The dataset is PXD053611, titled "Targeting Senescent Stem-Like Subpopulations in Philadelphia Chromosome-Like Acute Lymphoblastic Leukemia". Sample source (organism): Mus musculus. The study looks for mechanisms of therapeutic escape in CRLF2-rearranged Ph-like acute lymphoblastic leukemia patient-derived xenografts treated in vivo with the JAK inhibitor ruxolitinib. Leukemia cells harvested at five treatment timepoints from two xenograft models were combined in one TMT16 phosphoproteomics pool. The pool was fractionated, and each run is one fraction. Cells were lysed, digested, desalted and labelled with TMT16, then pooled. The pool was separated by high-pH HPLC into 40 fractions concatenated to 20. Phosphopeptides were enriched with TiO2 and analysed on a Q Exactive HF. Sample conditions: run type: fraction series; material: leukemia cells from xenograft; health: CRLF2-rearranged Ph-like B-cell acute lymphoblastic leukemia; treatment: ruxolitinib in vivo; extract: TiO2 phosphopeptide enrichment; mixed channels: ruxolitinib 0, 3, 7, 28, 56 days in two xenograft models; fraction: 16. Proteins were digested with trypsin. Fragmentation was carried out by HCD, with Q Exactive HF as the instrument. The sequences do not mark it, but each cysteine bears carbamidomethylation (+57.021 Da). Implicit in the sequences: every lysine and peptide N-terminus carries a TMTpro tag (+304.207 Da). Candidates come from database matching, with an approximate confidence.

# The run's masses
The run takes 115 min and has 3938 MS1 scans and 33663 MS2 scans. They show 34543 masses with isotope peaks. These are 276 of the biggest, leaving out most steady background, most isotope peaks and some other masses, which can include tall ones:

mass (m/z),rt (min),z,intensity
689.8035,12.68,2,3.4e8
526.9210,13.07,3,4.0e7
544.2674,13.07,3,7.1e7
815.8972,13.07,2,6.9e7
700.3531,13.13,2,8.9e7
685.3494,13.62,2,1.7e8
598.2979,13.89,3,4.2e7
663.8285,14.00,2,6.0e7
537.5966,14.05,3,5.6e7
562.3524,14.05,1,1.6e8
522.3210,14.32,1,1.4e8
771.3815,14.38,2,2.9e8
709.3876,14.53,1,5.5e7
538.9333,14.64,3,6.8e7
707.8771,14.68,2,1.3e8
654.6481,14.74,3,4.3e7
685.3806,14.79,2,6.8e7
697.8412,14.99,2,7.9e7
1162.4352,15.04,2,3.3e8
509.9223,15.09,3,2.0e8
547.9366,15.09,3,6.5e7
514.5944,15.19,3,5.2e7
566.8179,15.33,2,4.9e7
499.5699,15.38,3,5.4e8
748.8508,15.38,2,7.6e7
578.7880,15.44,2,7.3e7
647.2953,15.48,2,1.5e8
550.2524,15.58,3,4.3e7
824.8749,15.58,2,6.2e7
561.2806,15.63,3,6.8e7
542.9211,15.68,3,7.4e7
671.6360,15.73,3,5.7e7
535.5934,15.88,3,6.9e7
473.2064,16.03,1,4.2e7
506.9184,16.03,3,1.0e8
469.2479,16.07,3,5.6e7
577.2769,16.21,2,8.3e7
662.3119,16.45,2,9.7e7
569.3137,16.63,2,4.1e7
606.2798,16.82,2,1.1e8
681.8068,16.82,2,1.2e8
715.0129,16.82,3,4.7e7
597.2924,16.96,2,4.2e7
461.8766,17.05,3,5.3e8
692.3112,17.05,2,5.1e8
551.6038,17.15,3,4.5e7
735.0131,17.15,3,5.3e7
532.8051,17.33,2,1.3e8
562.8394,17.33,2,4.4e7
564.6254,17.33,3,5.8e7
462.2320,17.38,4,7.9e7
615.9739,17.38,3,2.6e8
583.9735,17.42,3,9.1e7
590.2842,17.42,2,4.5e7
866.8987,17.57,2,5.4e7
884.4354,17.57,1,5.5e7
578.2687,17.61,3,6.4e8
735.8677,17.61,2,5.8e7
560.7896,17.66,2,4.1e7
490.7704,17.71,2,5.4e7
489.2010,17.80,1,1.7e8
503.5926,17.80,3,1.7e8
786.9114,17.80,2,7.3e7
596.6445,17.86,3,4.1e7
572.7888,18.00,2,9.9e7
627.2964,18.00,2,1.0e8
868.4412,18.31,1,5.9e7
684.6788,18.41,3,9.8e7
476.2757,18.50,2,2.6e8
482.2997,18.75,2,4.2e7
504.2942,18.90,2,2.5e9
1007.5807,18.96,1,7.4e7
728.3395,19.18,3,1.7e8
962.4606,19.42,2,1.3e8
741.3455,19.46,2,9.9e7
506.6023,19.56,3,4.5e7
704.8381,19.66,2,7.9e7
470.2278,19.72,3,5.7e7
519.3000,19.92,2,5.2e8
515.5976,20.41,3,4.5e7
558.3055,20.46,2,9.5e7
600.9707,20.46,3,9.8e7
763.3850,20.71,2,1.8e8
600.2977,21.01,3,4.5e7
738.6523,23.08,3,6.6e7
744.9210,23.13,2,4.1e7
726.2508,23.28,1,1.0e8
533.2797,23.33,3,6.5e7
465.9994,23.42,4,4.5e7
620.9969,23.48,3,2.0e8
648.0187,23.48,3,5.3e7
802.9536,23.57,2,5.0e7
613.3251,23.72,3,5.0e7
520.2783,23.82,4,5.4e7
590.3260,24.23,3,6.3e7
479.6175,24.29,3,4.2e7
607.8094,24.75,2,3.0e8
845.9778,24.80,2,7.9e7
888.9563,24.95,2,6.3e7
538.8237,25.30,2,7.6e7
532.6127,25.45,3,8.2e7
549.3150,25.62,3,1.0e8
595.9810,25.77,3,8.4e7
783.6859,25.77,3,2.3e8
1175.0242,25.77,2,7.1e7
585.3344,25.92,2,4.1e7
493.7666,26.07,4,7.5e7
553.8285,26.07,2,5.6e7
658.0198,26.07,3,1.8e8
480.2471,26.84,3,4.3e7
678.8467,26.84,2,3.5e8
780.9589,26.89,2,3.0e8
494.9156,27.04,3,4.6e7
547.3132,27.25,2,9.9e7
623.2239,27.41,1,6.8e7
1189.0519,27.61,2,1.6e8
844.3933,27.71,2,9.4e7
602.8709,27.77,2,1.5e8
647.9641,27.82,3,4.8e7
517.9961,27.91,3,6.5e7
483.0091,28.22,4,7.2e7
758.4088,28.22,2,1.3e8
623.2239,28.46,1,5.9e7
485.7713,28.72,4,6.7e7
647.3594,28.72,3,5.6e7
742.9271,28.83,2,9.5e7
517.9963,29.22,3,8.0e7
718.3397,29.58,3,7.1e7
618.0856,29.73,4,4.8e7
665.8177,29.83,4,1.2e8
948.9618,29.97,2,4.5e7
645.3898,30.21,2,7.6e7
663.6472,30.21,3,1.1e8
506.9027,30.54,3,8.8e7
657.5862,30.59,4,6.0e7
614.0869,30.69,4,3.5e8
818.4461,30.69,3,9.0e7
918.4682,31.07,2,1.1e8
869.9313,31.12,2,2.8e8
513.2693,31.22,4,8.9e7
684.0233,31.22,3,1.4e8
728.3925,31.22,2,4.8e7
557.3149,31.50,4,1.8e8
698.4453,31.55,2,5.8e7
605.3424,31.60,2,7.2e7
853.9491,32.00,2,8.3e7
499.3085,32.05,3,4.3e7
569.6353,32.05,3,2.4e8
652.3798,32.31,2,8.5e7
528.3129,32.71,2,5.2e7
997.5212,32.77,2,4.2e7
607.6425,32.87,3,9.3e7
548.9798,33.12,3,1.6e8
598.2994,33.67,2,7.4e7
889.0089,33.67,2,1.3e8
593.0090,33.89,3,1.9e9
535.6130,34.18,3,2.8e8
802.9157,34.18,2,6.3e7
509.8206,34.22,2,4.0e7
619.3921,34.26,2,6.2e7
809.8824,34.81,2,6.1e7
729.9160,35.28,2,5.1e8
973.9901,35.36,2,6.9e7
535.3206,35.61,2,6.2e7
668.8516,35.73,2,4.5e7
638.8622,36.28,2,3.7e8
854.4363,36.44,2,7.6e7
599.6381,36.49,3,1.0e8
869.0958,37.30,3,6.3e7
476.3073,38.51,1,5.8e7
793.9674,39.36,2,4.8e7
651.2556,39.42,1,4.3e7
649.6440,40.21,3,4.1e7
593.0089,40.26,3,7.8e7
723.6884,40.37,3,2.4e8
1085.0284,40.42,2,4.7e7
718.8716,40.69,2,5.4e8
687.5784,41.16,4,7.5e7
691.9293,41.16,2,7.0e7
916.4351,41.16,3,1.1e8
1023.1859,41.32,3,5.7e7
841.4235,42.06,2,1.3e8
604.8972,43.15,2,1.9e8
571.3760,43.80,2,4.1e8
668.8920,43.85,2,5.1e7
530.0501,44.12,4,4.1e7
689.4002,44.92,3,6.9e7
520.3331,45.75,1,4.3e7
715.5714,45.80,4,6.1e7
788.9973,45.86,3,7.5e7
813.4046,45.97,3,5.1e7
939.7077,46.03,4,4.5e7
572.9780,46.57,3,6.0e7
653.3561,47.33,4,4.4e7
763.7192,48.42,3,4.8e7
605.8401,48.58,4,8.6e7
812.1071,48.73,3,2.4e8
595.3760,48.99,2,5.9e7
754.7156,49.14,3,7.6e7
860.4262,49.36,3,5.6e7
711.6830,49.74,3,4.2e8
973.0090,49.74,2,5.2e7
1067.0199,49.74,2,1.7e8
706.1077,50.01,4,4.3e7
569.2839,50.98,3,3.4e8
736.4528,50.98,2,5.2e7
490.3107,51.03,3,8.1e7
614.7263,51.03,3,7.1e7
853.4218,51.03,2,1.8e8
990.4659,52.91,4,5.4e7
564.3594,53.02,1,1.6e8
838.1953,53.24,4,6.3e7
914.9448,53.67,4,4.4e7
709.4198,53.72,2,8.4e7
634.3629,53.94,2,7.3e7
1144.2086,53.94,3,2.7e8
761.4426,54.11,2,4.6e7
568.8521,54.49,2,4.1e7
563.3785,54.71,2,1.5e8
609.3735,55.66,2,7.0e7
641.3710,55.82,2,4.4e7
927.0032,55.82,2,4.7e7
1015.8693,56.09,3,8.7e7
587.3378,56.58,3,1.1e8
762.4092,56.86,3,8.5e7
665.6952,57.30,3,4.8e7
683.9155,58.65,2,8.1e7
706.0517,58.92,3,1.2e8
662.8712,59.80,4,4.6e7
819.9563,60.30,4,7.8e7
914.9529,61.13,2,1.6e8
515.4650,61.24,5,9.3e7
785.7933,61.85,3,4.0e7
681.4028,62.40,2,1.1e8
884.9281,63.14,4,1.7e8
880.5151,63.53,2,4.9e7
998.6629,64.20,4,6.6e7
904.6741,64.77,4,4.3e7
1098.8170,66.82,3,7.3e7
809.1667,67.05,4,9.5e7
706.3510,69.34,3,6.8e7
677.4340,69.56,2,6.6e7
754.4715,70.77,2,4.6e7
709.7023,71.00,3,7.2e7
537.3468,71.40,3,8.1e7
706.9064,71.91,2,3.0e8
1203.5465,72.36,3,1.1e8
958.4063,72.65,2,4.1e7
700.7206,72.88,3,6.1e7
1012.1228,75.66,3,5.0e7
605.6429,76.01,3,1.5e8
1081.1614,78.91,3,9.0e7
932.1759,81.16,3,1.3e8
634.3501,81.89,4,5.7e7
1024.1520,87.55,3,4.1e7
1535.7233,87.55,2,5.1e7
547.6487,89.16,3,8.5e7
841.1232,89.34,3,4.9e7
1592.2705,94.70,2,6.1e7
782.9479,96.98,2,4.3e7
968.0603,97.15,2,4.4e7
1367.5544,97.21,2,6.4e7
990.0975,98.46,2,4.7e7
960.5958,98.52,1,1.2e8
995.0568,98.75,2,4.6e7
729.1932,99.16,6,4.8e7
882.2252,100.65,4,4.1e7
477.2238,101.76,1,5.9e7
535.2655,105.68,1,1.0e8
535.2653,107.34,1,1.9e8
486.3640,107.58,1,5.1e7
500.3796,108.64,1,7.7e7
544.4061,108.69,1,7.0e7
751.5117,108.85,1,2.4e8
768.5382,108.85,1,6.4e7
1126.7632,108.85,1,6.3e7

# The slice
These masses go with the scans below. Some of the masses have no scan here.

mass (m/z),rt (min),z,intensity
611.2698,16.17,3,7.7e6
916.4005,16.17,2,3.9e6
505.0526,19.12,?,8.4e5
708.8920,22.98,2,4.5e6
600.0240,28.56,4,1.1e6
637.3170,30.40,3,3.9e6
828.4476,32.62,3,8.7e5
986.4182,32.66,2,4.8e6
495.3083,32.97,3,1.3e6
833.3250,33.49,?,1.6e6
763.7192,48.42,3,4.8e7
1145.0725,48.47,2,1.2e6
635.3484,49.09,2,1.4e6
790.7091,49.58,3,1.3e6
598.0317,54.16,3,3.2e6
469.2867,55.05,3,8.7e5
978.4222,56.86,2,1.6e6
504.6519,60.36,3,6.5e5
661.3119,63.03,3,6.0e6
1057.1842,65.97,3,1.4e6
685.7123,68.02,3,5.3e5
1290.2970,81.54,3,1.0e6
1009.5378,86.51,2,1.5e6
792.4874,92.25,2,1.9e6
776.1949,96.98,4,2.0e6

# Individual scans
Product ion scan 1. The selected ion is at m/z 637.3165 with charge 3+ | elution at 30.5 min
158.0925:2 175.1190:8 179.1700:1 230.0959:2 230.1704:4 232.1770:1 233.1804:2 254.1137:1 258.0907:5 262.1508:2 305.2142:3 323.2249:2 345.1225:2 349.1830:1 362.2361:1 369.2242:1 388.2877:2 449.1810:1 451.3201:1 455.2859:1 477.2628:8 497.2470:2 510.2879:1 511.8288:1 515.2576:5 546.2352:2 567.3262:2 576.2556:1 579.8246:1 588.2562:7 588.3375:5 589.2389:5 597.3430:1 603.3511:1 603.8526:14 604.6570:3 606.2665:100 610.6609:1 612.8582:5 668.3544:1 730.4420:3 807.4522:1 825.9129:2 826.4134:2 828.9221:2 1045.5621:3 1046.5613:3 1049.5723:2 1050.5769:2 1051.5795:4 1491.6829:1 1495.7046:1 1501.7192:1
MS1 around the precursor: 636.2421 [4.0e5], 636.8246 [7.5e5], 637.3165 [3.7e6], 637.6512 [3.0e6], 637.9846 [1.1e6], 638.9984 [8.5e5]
What each peak is:
606.2665: y5
603.8526: b6-H3PO4²⁺
477.2628: b2
175.1190: y1
588.2562: y5-H2O
258.0907: internal PC
589.2389: y5-NH3
305.2142: cleaved tag
604.6570: prec-H3PO4³⁺
158.0925: y1-NH3
262.1508: y2
345.1225: internal PCS
230.0959: internal PC-CO
511.8288: b4²⁺
455.2859: b3²⁺
362.2361: b1
349.1830: y3
668.3544: y9-H3PO4²⁺
Likeliest peptide: GDKLS[Phospho]DPCSSR (almost certain, 99%)

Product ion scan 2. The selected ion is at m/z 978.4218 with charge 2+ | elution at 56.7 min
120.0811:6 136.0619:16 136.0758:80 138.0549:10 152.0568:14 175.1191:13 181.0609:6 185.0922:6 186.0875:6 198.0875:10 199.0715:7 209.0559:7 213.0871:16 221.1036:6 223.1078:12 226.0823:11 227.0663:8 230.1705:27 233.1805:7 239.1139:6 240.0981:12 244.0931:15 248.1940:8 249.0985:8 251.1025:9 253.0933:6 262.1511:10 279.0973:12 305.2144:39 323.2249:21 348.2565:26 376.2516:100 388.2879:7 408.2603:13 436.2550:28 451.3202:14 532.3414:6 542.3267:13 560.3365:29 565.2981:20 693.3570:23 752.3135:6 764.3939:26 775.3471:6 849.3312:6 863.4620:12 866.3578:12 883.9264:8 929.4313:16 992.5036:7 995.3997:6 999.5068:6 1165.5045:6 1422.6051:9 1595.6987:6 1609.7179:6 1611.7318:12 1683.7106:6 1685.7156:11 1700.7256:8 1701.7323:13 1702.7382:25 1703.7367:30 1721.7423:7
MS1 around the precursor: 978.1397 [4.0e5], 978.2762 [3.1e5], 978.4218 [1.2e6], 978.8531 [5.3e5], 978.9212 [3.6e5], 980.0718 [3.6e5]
What each peak is:
305.2144: cleaved tag
436.2550: b1
764.3939: b4
693.3570: b3
565.2981: b2
929.4313: prec-H3PO4²⁺
408.2603: a1
866.3578: y7-H3PO4
863.4620: b5
262.1511: y2
1422.6051: y12-H3PO4
992.5036: b6
752.3135: y6-H3PO4
995.3997: y8-H3PO4
120.0811: immonium F
1165.5045: y10-H3PO4
Likeliest peptide: MEQAVENFNCS[Phospho]RS (highly likely, 95%)

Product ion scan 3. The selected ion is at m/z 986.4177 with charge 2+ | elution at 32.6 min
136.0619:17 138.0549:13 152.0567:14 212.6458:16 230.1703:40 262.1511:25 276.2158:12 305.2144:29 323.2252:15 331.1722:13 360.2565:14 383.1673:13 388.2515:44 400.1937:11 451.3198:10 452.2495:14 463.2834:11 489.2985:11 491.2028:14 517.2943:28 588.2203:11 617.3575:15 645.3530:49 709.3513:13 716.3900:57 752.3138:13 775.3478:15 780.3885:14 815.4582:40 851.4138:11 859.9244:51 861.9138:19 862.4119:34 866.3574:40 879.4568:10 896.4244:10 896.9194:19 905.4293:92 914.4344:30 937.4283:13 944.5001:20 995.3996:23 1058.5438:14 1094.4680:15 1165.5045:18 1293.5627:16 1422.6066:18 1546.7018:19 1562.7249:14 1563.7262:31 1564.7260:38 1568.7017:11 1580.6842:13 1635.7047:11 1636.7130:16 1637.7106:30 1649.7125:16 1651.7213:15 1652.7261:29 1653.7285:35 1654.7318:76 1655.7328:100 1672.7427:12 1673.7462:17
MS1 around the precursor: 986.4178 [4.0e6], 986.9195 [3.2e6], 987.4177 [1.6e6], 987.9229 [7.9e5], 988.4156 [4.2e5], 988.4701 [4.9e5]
Against scan 2, this peptide measures about 15.99 Da heavier. Shared peaks include that scan's y2. Shifted by that mass: that scan's b1 to 452.2495, b3 to 709.3513, b4 to 780.3885, b5 to 879.4568.
What each peak is:
716.3900: b4-CH4SO
645.3530: b3-CH4SO
866.3574: y7-H3PO4
815.4582: b5-CH4SO
305.2144: cleaved tag
517.2943: b2-CH4SO
262.1511: y2
995.3996: y8-H3PO4
944.5001: b6-CH4SO
1422.6066: y12-H3PO4
1165.5045: y10-H3PO4
1293.5627: y11-H3PO4
1094.4680: y9-H3PO4
1058.5438: b7-CH4SO
491.2028: y4-H3PO4
780.3885: b4
452.2495: b1
752.3138: y6-H3PO4
331.1722: y3-H3PO4
937.4283: prec-H3PO4²⁺
709.3513: b3
879.4568: b5
Likeliest peptide: M[Oxidation]EQAVENFNCS[Phospho]RS (highly likely, 95%); M[Oxidation]EQAVENFNCSRS[Phospho] (less likely, 5%)
The fragments leave the site open.

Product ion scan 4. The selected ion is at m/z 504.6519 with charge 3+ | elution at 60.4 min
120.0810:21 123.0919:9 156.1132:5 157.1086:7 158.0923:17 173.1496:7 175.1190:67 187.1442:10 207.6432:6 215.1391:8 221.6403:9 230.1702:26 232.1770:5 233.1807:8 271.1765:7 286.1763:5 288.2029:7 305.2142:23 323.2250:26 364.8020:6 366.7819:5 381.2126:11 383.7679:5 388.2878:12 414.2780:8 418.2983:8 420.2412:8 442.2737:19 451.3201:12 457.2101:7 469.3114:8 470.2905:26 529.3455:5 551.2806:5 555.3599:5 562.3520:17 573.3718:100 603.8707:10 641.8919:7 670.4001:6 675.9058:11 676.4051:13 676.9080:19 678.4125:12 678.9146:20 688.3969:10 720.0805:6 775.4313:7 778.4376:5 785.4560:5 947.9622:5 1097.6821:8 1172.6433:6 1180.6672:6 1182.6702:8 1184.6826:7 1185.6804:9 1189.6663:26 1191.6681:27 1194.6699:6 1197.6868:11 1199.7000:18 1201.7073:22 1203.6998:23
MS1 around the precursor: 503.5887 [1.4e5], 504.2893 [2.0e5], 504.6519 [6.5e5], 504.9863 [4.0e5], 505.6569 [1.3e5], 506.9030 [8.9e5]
What each peak is:
573.3718: y5
175.1190: y1
470.2905: b3²⁺
305.2142: cleaved tag
562.3520: b5²⁺
158.0923: y1-NH3
688.3969: y6
603.8707: b6-H2O²⁺
157.1086: y1-H2O
288.2029: y2
271.1765: y2-NH3
775.4313: y7
555.3599: y5-H2O
286.1763: internal ALT
Likeliest peptide: KSDALTLR (highly likely, 95%)

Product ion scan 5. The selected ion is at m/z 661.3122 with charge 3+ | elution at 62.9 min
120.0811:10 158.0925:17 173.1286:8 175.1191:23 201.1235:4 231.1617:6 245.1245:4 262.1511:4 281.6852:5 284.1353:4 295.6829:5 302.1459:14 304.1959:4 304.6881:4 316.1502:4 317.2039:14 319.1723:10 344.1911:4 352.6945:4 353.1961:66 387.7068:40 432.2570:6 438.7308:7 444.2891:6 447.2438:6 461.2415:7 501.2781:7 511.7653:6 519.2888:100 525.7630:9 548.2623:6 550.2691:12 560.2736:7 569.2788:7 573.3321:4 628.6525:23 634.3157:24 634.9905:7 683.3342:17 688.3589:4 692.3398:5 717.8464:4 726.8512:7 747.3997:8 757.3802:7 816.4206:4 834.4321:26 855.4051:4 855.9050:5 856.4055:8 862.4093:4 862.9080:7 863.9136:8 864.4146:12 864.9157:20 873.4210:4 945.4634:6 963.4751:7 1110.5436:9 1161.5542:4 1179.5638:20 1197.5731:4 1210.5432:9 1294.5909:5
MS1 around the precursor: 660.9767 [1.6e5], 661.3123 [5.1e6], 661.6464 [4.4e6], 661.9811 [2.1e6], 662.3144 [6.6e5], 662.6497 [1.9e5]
What each peak is:
519.2888: y5
353.1961: b3²⁺
387.7068: b4-H3PO4²⁺
834.4321: y8
634.3157: y6
628.6525: prec-H3PO4³⁺
175.1191: y1
1179.5638: y11-H3PO4
683.3342: b9-H3PO4²⁺
158.0925: y1-NH3
302.1459: y3-NH3
120.0811: immonium F
319.1723: y3
525.7630: b6-H3PO4²⁺
1110.5436: y10
747.3997: y7
173.1286: internal SL-CO
726.8512: b10-H3PO4²⁺
963.4751: y9
501.2781: y5-H2O
461.2415: b5-H3PO4²⁺
569.2788: b7-H3PO4²⁺
432.2570: y4
231.1617: b1²⁺
945.4634: y9-H2O
1294.5909: y12-H3PO4
295.6829: b2²⁺
573.3321: b2-NH3
245.1245: y2-NH3
344.1911: b3-H2O²⁺
316.1502: internal SLD
262.1511: y2
201.1235: internal SL
688.3589: b3-NH3
816.4206: y8-H2O
Likeliest peptide: REDS[Phospho]FESLDSLGSR (almost certain, 99%)

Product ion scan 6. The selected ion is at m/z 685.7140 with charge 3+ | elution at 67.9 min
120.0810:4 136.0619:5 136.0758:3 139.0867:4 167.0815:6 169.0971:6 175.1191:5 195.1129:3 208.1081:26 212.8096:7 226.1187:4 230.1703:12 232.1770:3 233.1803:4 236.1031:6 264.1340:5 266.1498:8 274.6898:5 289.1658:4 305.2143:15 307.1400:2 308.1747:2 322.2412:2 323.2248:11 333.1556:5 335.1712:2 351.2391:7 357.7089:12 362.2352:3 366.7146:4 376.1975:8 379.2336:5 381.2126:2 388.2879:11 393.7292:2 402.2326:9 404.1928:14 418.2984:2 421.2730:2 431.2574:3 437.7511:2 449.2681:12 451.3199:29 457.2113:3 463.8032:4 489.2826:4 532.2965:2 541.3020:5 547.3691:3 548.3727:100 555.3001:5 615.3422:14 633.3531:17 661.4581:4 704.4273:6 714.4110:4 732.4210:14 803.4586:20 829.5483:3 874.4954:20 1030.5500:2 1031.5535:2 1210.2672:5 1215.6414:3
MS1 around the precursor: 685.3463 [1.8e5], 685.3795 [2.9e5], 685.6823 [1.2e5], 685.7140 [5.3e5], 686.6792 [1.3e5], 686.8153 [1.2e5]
What each peak is:
548.3727: y2
451.3199: y1
803.4586: b6
874.4954: b7
633.3531: b4
305.2143: cleaved tag
615.3422: b4-H2O
732.4210: b5
449.2681: b2
266.1498: internal PPA
704.4273: a5
169.0971: internal PA
274.6898: y2²⁺
379.2336: internal PPAI
661.4581: y3
463.8032: y6²⁺
714.4110: b5-H2O
362.2352: b1
195.1129: internal PP
829.5483: y5
431.2574: b2-H2O
421.2730: a2
1031.5535: b9-H3PO4 13C
1030.5500: b9-H3PO4
Likeliest peptide: GSPSVAASS[Phospho]PPAIPK isolated at M+1 (highly likely, 85%); GSPSVAAS[Phospho]SPPAIPK isolated at M+1 (less likely, 10%)
The fragments leave the site open.

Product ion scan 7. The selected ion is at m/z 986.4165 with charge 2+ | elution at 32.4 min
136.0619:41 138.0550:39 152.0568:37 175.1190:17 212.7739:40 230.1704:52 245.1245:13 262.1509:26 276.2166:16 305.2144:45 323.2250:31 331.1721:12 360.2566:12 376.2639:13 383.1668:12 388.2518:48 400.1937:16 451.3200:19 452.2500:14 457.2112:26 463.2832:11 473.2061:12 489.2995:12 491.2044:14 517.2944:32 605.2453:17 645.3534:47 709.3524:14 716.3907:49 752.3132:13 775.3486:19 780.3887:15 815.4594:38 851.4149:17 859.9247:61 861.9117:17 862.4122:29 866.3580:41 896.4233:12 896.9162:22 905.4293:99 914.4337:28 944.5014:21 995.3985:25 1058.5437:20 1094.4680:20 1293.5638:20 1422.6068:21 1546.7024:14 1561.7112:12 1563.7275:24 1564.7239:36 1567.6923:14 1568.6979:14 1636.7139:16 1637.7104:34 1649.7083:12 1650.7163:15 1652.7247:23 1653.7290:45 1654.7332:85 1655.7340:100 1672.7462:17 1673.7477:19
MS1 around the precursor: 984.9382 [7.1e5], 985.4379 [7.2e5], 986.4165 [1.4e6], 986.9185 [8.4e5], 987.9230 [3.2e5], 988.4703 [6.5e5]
Same precursor as scan 3 and at about the same time. The peaks in common include scan 3's b1, b3, b4 and y2.
What each peak is:
716.3907: b4-CH4SO
645.3534: b3-CH4SO
305.2144: cleaved tag
866.3580: y7-H3PO4
815.4594: b5-CH4SO
517.2944: b2-CH4SO
262.1509: y2
995.3985: y8-H3PO4
944.5014: b6-CH4SO
1422.6068: y12-H3PO4
1094.4680: y9-H3PO4
1293.5638: y11-H3PO4
1058.5437: b7-CH4SO
605.2453: y5-H3PO4
780.3887: b4
709.3524: b3
491.2044: y4-H3PO4
452.2500: b1
245.1245: y2-NH3
752.3132: y6-H3PO4
331.1721: y3-H3PO4
Likeliest peptide: M[Oxidation]EQAVENFNCS[Phospho]RS (almost certain, 98%)

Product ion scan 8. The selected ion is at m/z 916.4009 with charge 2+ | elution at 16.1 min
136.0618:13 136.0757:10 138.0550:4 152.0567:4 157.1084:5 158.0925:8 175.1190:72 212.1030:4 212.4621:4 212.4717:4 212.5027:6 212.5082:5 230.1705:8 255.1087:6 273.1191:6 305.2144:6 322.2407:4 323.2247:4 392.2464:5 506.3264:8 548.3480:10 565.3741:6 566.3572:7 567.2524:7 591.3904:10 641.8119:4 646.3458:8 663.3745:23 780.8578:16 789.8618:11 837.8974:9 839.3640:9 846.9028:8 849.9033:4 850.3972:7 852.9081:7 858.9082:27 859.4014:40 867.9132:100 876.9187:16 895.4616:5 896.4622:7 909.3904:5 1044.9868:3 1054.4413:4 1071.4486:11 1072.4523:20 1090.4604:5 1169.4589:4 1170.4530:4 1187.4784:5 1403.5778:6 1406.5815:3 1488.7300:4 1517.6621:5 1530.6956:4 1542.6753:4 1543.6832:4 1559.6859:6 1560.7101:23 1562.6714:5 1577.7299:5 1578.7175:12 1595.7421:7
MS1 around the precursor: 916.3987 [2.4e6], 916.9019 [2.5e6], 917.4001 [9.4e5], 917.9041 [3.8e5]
What each peak is:
175.1190: y1
663.3745: b3
1071.4486: y10-H3PO4
548.3480: b2
136.0757: immonium Y
839.3640: y8
158.0925: y1-NH3
646.3458: b3-NH3
567.2524: y5
305.2144: cleaved tag
273.1191: y2-NH3
157.1084: y1-H2O
392.2464: b1
895.4616: b5-H3PO4
Likeliest peptide: SRDYS[Phospho]GSQGGYDR (almost certain, 98%)

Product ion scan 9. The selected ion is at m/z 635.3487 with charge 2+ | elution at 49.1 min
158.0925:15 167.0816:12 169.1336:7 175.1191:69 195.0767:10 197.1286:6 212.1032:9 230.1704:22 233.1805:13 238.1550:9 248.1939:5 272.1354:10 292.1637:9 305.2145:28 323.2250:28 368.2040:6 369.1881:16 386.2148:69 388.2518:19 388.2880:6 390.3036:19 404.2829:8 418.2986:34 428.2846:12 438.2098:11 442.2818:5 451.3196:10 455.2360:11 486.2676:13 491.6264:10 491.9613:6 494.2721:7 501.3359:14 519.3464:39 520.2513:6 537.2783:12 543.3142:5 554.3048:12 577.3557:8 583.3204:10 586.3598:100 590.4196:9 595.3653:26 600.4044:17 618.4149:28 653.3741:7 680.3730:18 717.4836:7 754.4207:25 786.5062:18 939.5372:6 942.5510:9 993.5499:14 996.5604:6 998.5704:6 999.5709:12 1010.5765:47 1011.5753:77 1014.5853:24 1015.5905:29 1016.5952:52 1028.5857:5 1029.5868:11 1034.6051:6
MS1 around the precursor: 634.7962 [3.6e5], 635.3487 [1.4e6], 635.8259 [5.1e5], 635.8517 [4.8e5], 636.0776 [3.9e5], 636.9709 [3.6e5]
What each peak is:
586.3598: prec-H3PO4²⁺
175.1191: y1
386.2148: y3
519.3464: b2
418.2986: b1
305.2145: cleaved tag
618.4149: b3
754.4207: y7-H3PO4
390.3036: a1
786.5062: b5-H3PO4
600.4044: b3-H2O
369.1881: y3-NH3
158.0925: y1-NH3
501.3359: b2-H2O
554.3048: y5-H3PO4
455.2360: y4-H3PO4
272.1354: y2-NH3
590.4196: a3
212.1032: internal PN
717.4836: b4
653.3741: y6-H3PO4
368.2040: y3-H2O
Likeliest peptide: LTVVS[Phospho]PNR (highly likely, 90%)

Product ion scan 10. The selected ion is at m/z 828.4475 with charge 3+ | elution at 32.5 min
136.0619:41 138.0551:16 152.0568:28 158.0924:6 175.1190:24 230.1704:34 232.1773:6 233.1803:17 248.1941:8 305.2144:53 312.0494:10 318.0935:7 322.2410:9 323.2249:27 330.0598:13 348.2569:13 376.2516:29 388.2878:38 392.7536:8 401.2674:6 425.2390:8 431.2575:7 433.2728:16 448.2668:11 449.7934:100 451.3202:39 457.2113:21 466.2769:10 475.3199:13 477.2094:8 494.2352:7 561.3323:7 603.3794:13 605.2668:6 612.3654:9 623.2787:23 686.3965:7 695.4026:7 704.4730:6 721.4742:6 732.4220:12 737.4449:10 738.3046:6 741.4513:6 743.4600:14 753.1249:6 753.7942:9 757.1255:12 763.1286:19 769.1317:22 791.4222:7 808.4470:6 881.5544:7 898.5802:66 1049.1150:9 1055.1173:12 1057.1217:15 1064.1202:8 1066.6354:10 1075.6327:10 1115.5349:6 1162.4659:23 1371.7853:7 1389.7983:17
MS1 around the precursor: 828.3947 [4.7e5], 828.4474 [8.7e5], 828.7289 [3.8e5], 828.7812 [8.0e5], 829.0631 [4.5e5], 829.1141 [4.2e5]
What each peak is:
449.7934: y5²⁺
898.5802: y5
305.2144: cleaved tag
451.3202: y1
376.2516: b1
348.2569: a1
475.3199: b2
603.3794: b3
732.4220: b4
448.2668: internal PPPR
392.7536: y4-NH3²⁺
881.5544: y5-NH3
401.2674: y4²⁺
704.4730: y3
Likeliest peptide: AVQEKS[Phospho]SS[Phospho]PPPRK (about even, 60%); AVQEKSS[Phospho]S[Phospho]PPPRK (less likely, 30%); AVQEKS[Phospho]S[Phospho]SPPPRK (less likely, 5%)
The fragments leave the site open.

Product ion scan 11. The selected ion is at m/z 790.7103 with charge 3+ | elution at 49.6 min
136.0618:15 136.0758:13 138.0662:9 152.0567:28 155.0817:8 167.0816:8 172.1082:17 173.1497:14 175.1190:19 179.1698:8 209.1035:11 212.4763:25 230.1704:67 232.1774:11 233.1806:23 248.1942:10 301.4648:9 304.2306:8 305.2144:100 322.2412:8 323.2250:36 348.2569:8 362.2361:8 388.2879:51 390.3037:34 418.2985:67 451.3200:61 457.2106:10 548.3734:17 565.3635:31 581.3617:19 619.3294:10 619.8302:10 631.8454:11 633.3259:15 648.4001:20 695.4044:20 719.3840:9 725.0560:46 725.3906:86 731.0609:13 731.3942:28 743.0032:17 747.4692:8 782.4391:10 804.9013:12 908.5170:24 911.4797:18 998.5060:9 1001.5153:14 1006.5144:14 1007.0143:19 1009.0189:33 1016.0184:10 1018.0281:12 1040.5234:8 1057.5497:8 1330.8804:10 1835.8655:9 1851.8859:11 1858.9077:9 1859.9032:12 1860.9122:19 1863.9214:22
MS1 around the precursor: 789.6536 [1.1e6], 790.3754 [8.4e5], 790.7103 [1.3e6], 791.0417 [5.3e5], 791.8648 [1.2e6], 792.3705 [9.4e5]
What each peak is:
305.2144: cleaved tag
418.2985: b1
451.3200: y1
390.3037: a1
565.3635: y2
908.5170: y5-H3PO4
695.4044: b3
648.4001: y3-H3PO4
581.3617: b2
911.4797: b5
633.3259: b8-H3PO4²⁺
136.0758: immonium Y
782.4391: b4
1040.5234: b6
Likeliest peptide: LYNSEES[Phospho]RPYT[Phospho]NK isolated at M+1 (highly likely, 95%)

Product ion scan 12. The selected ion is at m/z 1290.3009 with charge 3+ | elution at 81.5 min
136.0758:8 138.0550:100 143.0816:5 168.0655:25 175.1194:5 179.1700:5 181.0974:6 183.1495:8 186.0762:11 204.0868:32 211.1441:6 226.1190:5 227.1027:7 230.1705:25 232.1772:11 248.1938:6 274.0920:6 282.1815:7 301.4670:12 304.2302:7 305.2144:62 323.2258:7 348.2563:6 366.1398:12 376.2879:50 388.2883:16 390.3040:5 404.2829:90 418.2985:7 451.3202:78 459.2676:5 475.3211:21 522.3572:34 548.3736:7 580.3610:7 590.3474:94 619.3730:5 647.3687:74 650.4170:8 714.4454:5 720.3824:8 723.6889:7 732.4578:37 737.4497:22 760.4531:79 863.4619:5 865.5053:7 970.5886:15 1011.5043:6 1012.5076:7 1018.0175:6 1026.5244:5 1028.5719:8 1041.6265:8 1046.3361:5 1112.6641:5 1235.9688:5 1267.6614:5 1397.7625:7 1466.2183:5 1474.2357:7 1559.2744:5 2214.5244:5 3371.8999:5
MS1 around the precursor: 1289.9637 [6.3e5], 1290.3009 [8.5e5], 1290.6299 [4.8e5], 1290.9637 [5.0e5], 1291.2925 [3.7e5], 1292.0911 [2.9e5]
What each peak is:
590.3474: b3
404.2829: b1
760.4531: b5
451.3202: y1
647.3687: b4
305.2144: cleaved tag
376.2879: a1
732.4578: a5
522.3572: y2
737.4497: y4
475.3211: b2
970.5886: b7
1041.6265: b8
136.0758: immonium Y
1028.5719: y6
183.1495: internal LP-CO
650.4170: y3
282.1815: internal PLA
1397.7625: y9
865.5053: y5
211.1441: internal LP
1112.6641: b9
863.4619: y12²⁺
1026.5244: y15-H3PO4²⁺
143.0816: internal AA
619.3730: a4
1267.6614: y8-NH3
Likeliest peptide: VADGLPLAASM[Oxidation]QEDEQS[Phospho]GRDLQQYQSQAK isolated at M+1 (more likely than not, 80%); VADGLPLAAS[Phospho]M[Oxidation]QEDEQSGRDLQQYQSQAK isolated at M+1 (less likely, 20%)
The fragments leave the site open.

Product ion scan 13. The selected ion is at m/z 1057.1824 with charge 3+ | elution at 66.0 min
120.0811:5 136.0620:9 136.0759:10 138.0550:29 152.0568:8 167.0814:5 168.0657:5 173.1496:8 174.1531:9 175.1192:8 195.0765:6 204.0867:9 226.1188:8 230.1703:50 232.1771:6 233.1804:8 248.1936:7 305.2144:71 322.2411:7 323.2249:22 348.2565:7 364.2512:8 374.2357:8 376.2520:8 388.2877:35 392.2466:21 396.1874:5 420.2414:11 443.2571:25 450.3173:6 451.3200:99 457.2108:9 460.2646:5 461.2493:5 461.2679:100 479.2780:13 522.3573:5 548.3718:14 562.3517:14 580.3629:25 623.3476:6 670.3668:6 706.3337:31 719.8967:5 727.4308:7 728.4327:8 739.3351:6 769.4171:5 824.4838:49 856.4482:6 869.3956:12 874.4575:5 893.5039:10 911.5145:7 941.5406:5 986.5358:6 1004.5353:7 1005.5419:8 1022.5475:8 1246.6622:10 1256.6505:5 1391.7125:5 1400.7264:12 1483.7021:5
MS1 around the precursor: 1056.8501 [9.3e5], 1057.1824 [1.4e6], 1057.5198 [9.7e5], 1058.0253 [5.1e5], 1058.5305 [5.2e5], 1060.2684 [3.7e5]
What each peak is:
461.2679: b2-H3PO4
451.3200: y1
305.2144: cleaved tag
824.4838: y4
580.3629: y2
392.2466: b1
562.3517: y2-H2O
893.5039: y5-H2O
1022.5475: y6-H2O
728.4327: y3 13C
364.2512: a1
727.4308: y3
911.5145: y5
739.3351: b4-H2O
120.0811: immonium F
874.4575: b6-H3PO4
Likeliest peptide: SS[Phospho]PTQSLS[Phospho]NSNEKESPFEK isolated at M+1 (less likely, 15%); SS[Phospho]PTQSLSNSNEKES[Phospho]PFEK isolated at M+1 (less likely, 10%); SS[Phospho]PTQSLSNS[Phospho]NEKESPFEK isolated at M+1 (less likely, 10%); SSPT[Phospho]QSLS[Phospho]NSNEKESPFEK isolated at M+1 (less likely, 5%)
The fragments leave the site open.

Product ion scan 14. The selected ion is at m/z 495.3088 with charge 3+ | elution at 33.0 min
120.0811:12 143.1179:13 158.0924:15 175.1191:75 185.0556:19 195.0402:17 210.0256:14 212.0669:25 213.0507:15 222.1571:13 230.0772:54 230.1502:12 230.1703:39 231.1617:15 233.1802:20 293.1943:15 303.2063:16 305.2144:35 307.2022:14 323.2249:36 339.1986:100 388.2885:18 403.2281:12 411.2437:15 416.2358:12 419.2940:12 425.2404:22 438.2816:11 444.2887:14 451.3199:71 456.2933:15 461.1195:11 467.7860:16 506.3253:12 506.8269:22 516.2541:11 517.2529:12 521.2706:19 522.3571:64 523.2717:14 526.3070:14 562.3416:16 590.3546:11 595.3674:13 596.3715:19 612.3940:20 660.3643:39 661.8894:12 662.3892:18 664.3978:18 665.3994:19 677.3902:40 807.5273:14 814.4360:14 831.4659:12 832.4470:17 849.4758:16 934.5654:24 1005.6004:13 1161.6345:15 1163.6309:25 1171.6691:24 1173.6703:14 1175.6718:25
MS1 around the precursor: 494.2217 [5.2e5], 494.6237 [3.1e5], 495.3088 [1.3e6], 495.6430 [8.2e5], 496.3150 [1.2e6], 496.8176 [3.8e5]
What each peak is:
339.1986: b3²⁺
451.3199: y1
522.3571: y2
677.3902: b3
660.3643: b3-NH3
305.2144: cleaved tag
425.2404: b5²⁺
832.4470: b5-NH3
849.4758: b5
231.1617: b1²⁺
807.5273: y5
831.4659: b5-H2O
416.2358: b5-H2O²⁺
Likeliest peptide: RTDATIAK (highly likely, 95%)

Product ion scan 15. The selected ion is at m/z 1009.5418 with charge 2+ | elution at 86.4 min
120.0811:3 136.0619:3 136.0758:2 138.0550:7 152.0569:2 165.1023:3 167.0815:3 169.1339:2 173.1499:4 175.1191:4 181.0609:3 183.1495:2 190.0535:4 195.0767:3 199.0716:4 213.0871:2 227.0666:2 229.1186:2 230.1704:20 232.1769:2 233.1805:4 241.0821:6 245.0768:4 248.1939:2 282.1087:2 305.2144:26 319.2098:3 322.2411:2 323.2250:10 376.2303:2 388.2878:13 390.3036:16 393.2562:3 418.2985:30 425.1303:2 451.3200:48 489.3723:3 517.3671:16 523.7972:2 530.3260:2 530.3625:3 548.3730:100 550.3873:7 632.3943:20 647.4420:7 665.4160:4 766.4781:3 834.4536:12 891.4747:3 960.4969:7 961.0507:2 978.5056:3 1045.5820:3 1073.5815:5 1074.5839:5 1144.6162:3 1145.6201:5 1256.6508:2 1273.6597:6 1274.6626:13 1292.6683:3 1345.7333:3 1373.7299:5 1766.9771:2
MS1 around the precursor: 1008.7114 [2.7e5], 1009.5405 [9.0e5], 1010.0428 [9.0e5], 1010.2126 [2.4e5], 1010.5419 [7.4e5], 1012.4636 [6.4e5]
What each peak is:
548.3730: y2
451.3200: y1
418.2985: b1
305.2144: cleaved tag
632.3943: b3
390.3036: a1
517.3671: b2
834.4536: b5
960.4969: b7-H3PO4
647.4420: y3
1273.6597: b10-H3PO4
1074.5839: b8-H3PO4 13C
1073.5815: b8-H3PO4
891.4747: b6
1144.6162: b9-H3PO4
489.3723: a2
530.3625: y2-H2O
229.1186: internal EV
Likeliest peptide: LVDSDGS[Phospho]LAEVPK (almost certain, 99%)

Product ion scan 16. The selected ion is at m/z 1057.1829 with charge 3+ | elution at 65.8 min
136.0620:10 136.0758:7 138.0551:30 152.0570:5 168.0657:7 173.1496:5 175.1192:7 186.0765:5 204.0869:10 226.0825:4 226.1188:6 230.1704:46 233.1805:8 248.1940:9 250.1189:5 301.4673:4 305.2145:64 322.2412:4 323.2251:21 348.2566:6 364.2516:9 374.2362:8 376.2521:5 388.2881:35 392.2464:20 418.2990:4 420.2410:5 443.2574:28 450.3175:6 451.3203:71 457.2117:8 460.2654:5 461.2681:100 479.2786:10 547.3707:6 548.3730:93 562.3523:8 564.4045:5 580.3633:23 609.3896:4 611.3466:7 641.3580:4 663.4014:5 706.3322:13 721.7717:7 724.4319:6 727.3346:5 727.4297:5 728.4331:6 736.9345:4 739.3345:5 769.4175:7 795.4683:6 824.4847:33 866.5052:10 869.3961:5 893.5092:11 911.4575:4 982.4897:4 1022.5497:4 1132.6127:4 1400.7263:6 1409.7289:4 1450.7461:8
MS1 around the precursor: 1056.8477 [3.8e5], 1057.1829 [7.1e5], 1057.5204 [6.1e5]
What each peak is:
461.2681: b2-H3PO4
451.3203: y1
305.2145: cleaved tag
824.4847: y4
580.3633: y2
392.2464: b1
893.5092: y5-H3PO4
364.2516: a1
562.3523: y2-H2O
728.4331: y3 13C
739.3345: b4-H2O
727.4297: y3
1022.5497: y6-H3PO4
Likeliest peptide: SS[Phospho]PTQSLSNSNEKES[Phospho]PFEK isolated at M+1 (about even, 40%); SSPT[Phospho]QSLSNSNEKES[Phospho]PFEK isolated at M+1 (less likely, 10%); SS[Phospho]PTQS[Phospho]LSNSNEKESPFEK isolated at M+1 (less likely, 10%); SSPTQS[Phospho]LSNSNEKES[Phospho]PFEK isolated at M+1 (less likely, 5%)
The fragments leave the site open.

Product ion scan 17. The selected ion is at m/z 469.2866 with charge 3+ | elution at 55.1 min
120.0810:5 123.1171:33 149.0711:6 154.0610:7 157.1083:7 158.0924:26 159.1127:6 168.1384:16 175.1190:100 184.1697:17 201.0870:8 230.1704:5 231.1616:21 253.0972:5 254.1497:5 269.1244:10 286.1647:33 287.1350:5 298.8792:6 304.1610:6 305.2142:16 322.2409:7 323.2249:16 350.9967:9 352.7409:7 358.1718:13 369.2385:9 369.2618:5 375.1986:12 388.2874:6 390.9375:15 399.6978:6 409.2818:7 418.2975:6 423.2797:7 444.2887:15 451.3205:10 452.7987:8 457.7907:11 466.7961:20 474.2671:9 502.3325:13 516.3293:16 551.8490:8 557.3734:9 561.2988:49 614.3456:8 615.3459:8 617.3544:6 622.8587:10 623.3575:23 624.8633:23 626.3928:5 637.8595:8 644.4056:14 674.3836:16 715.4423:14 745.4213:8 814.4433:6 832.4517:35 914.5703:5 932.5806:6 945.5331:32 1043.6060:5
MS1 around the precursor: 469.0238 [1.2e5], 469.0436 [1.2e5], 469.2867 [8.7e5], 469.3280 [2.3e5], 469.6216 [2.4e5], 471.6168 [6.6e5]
What each peak is:
175.1190: y1
561.2988: y5
832.4517: y8
945.5331: y9
158.0924: y1-NH3
231.1616: b1²⁺
466.7961: b6²⁺
305.2142: cleaved tag
674.3836: y6
516.3293: b7²⁺
644.4056: b3-NH3
715.4423: b4-NH3
358.1718: y3-NH3
375.1986: y3
457.7907: b6-H2O²⁺
474.2671: y4
557.3734: b2-NH3
745.4213: y7
201.0870: internal AE
551.8490: b8²⁺
157.1083: y1-H2O
423.2797: b5²⁺
932.5806: b6
304.1610: y2
814.4433: y8-H2O
914.5703: b6-H2O
287.1350: y2-NH3
Likeliest peptide: RISAISVAER (almost certain, 99%)

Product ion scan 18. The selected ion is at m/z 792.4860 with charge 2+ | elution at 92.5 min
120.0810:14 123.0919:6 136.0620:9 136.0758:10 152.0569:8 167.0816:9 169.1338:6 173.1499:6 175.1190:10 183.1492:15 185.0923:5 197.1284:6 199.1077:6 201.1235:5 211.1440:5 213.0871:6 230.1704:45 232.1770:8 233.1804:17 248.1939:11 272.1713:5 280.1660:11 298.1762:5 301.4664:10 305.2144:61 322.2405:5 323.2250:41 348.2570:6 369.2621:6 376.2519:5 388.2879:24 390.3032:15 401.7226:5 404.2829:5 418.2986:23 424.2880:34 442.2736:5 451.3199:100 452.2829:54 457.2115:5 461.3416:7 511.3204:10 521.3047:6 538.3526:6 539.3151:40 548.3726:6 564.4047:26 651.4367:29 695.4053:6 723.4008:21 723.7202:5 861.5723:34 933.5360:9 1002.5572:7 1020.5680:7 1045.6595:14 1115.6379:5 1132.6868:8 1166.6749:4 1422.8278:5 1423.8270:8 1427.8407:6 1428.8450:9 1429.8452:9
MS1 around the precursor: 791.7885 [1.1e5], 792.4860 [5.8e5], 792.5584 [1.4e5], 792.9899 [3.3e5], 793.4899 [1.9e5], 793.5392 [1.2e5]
What each peak is:
451.3199: y1
305.2144: cleaved tag
452.2829: b1
539.3151: b2
424.2880: a1
861.5723: y5
651.4367: y3
564.4047: y2
723.4008: b4
183.1492: internal PL-CO
120.0810: immonium F
1045.6595: y7
280.1660: internal SPL-H2O
511.3204: a2
167.0816: internal SP-H2O
933.5360: b6
1132.6868: y8
1002.5572: b7-H2O
1020.5680: b7
521.3047: b2-H2O
695.4053: a4
211.1440: internal PL
185.0923: internal SP
298.1762: internal SPL
1115.6379: b8-H2O
201.1235: internal LS
Likeliest peptide: FSPSPLSIK (almost certain, 99%)

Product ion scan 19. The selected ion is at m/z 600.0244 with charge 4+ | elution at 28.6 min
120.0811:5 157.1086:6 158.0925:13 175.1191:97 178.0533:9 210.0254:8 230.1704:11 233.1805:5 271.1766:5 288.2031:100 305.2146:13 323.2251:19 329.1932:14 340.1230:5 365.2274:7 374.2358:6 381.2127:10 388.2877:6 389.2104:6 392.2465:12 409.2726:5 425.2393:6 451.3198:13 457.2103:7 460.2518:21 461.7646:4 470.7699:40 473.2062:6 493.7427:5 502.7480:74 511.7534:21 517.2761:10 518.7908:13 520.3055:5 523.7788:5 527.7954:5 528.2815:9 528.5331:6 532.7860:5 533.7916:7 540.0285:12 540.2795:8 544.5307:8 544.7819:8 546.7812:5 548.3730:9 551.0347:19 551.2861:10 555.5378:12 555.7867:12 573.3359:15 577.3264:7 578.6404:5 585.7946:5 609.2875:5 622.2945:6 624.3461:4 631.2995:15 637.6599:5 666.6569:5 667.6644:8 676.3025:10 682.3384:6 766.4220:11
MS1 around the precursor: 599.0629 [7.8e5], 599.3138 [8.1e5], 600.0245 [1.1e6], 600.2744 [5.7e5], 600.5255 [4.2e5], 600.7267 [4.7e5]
What each peak is:
175.1191: y1
470.7699: y8²⁺
460.2518: y4
573.3359: y5
305.2146: cleaved tag
158.0925: y1-NH3
392.2465: b1
577.3264: b3
157.1086: y1-H2O
520.3055: b2
461.7646: y8-H2O²⁺
Likeliest peptide: SQGCS[Phospho]RETS[Phospho]PNRIGLDR (more likely than not, 70%); SQGCSRET[Phospho]S[Phospho]PNRIGLDR (less likely, 15%)
The fragments leave the site open.

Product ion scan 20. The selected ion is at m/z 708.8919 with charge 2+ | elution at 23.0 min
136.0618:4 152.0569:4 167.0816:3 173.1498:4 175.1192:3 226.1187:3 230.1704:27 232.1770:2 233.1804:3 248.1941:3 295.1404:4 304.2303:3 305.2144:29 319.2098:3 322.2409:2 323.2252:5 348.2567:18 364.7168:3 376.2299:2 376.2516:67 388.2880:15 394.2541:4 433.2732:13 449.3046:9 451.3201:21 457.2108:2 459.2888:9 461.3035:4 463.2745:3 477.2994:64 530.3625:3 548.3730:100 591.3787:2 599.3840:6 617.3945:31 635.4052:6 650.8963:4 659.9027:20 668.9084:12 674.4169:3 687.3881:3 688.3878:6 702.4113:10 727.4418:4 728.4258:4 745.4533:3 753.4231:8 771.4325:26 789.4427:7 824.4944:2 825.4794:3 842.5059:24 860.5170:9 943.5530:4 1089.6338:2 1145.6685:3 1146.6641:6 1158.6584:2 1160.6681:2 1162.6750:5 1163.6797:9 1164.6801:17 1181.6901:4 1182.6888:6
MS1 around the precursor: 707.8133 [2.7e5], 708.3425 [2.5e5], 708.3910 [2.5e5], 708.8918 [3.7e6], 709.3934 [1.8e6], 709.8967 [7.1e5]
What each peak is:
548.3730: y2
376.2516: b1
477.2994: b2
617.3945: y3-H3PO4
305.2144: cleaved tag
771.4325: b5-H3PO4
842.5059: y5-H3PO4
451.3201: y1
659.9027: prec-H3PO4²⁺
348.2567: a1
702.4113: b4
459.2888: b2-H2O
449.3046: a2
943.5530: y6-H3PO4
530.3625: y2-H2O
226.1187: internal PQ
674.4169: a4
745.4533: y4-H3PO4
Likeliest peptide: ATPQS[Phospho]PK (almost certain, 99%)

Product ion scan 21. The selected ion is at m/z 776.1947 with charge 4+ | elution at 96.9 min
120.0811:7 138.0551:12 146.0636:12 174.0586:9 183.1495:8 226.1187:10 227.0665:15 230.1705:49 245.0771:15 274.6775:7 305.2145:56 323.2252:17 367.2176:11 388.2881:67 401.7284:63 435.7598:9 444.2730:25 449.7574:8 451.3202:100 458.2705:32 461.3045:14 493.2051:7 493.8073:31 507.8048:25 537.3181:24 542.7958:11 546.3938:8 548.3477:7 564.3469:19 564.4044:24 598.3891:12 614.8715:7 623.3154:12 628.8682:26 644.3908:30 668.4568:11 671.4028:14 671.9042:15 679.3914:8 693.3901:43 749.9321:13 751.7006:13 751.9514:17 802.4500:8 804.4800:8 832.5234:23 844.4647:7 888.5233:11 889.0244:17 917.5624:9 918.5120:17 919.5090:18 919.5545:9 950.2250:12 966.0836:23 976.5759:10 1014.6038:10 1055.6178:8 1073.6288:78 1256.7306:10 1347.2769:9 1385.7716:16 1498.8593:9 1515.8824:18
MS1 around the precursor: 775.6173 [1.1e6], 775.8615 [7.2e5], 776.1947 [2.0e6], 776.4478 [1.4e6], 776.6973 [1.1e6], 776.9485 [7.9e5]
What each peak is:
451.3202: y1
1073.6288: y8
401.7284: b5-H3PO4²⁺
305.2145: cleaved tag
693.3901: b10-H3PO4²⁺
458.2705: b6-H3PO4²⁺
628.8682: b9-H3PO4²⁺
507.8048: b7-H3PO4²⁺
564.4044: y2
537.3181: y8²⁺
966.0836: b12-H3PO4²⁺
832.5234: y5
564.3469: b8-H3PO4²⁺
751.9514: prec-H3PO4⁴⁺ 13C
1385.7716: b10-H3PO4
749.9321: b11-H3PO4²⁺
751.7006: prec-H3PO4⁴⁺
367.2176: b4²⁺
1014.6038: b7-H3PO4
976.5759: y7
1256.7306: b9-H3PO4
919.5545: y6
1498.8593: b11-H3PO4
546.3938: y2-H2O
1055.6178: y8-H2O
804.4800: internal EELK
802.4500: b5-H3PO4
274.6775: b2²⁺
548.3477: b2
Likeliest peptide: SRQGS[Phospho]LVLEELKPGSGPNLK (almost certain, 99%)

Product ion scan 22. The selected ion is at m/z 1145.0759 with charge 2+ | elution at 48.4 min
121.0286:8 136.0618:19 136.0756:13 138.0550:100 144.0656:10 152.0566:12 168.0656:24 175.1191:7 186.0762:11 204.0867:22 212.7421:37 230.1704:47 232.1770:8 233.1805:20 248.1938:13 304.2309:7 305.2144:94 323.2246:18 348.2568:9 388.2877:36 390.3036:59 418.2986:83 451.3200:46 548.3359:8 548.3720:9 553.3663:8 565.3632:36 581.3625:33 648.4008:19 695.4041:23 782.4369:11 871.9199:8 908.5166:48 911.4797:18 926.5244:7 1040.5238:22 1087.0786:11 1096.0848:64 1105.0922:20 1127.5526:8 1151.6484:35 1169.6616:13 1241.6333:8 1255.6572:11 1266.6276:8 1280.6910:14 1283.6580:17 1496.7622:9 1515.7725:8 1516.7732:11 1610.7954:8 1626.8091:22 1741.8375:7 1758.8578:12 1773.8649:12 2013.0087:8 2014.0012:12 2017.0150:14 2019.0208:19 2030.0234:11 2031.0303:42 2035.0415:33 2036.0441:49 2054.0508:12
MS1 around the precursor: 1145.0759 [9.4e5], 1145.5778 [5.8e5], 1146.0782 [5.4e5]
What each peak is:
305.2144: cleaved tag
418.2986: b1
1096.0848: prec-H3PO4²⁺
390.3036: a1
908.5166: y5-H3PO4
451.3200: y1
565.3632: y2
1151.6484: y7-H3PO4
581.3625: b2
695.4041: b3
1626.8091: b11-H3PO4
1040.5238: b6
648.4008: y3-H3PO4
911.4797: b5
1283.6580: b8
1280.6910: y8-H3PO4
136.0756: immonium Y
1773.8649: y12-H3PO4
782.4369: b4
1255.6572: a8
1496.7622: y10-H3PO4
1266.6276: b8-NH3
553.3663: a2
548.3359: y2-NH3
1127.5526: b7
Likeliest peptide: LYNSEESRPYT[Phospho]NK (almost certain, 99%)

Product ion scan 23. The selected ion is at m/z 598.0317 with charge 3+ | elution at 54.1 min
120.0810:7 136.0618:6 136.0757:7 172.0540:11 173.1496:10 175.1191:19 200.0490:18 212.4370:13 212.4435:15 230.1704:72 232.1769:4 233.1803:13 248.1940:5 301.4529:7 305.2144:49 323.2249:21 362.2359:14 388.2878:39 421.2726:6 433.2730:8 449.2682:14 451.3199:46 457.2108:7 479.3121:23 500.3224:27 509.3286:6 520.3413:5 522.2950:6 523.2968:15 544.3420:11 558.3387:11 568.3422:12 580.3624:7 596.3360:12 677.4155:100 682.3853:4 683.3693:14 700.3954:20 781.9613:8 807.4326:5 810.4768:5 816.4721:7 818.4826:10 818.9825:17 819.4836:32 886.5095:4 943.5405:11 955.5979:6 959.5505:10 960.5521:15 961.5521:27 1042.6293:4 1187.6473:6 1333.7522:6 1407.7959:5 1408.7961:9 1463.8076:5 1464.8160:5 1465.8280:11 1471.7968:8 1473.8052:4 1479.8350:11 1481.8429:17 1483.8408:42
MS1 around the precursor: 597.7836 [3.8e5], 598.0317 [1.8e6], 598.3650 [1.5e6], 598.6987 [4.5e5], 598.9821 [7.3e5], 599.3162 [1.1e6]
What each peak is:
677.4155: y3
305.2144: cleaved tag
451.3199: y1
683.3693: b4
362.2359: b1
449.2682: b2
596.3360: b3
568.3422: a3
558.3387: b5²⁺
120.0810: immonium F
580.3624: y2
421.2726: a2
Likeliest peptide: GSFSKPEK (almost certain, 99%)

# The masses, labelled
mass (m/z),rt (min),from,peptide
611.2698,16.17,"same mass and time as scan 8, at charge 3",SRDYS[Phospho]GSQGGYDR
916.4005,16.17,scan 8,SRDYS[Phospho]GSQGGYDR
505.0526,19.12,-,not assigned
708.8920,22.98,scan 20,ATPQS[Phospho]PK
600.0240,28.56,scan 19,SQGCS[Phospho]RETS[Phospho]PNRIGLDR (site uncertain)
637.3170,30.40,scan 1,GDKLS[Phospho]DPCSSR
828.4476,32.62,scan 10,AVQEKS[Phospho]SS[Phospho]PPPRK (site uncertain)
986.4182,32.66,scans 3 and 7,M[Oxidation]EQAVENFNCS[Phospho]RS
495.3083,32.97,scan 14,RTDATIAK
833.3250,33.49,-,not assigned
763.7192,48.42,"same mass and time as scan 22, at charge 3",LYNSEESRPYT[Phospho]NK
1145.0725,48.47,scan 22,LYNSEESRPYT[Phospho]NK
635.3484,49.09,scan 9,LTVVS[Phospho]PNR
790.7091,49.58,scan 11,LYNSEES[Phospho]RPYT[Phospho]NK isolated at M+1
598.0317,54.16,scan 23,GSFSKPEK
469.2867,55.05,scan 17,RISAISVAER
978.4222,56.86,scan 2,MEQAVENFNCS[Phospho]RS
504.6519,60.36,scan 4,KSDALTLR
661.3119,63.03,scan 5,REDS[Phospho]FESLDSLGSR
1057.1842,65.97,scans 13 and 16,SS[Phospho]PTQSLSNSNEKES[Phospho]PFEK isolated at M+1 (only a guess)
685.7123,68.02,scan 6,GSPSVAASS[Phospho]PPAIPK isolated at M+1 (site uncertain)
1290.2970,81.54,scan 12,VADGLPLAASM[Oxidation]QEDEQS[Phospho]GRDLQQYQSQAK isolated at M+1 (site uncertain)
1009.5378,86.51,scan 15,LVDSDGS[Phospho]LAEVPK
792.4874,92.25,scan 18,FSPSPLSIK
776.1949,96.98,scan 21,SRQGS[Phospho]LVLEELKPGSGPNLK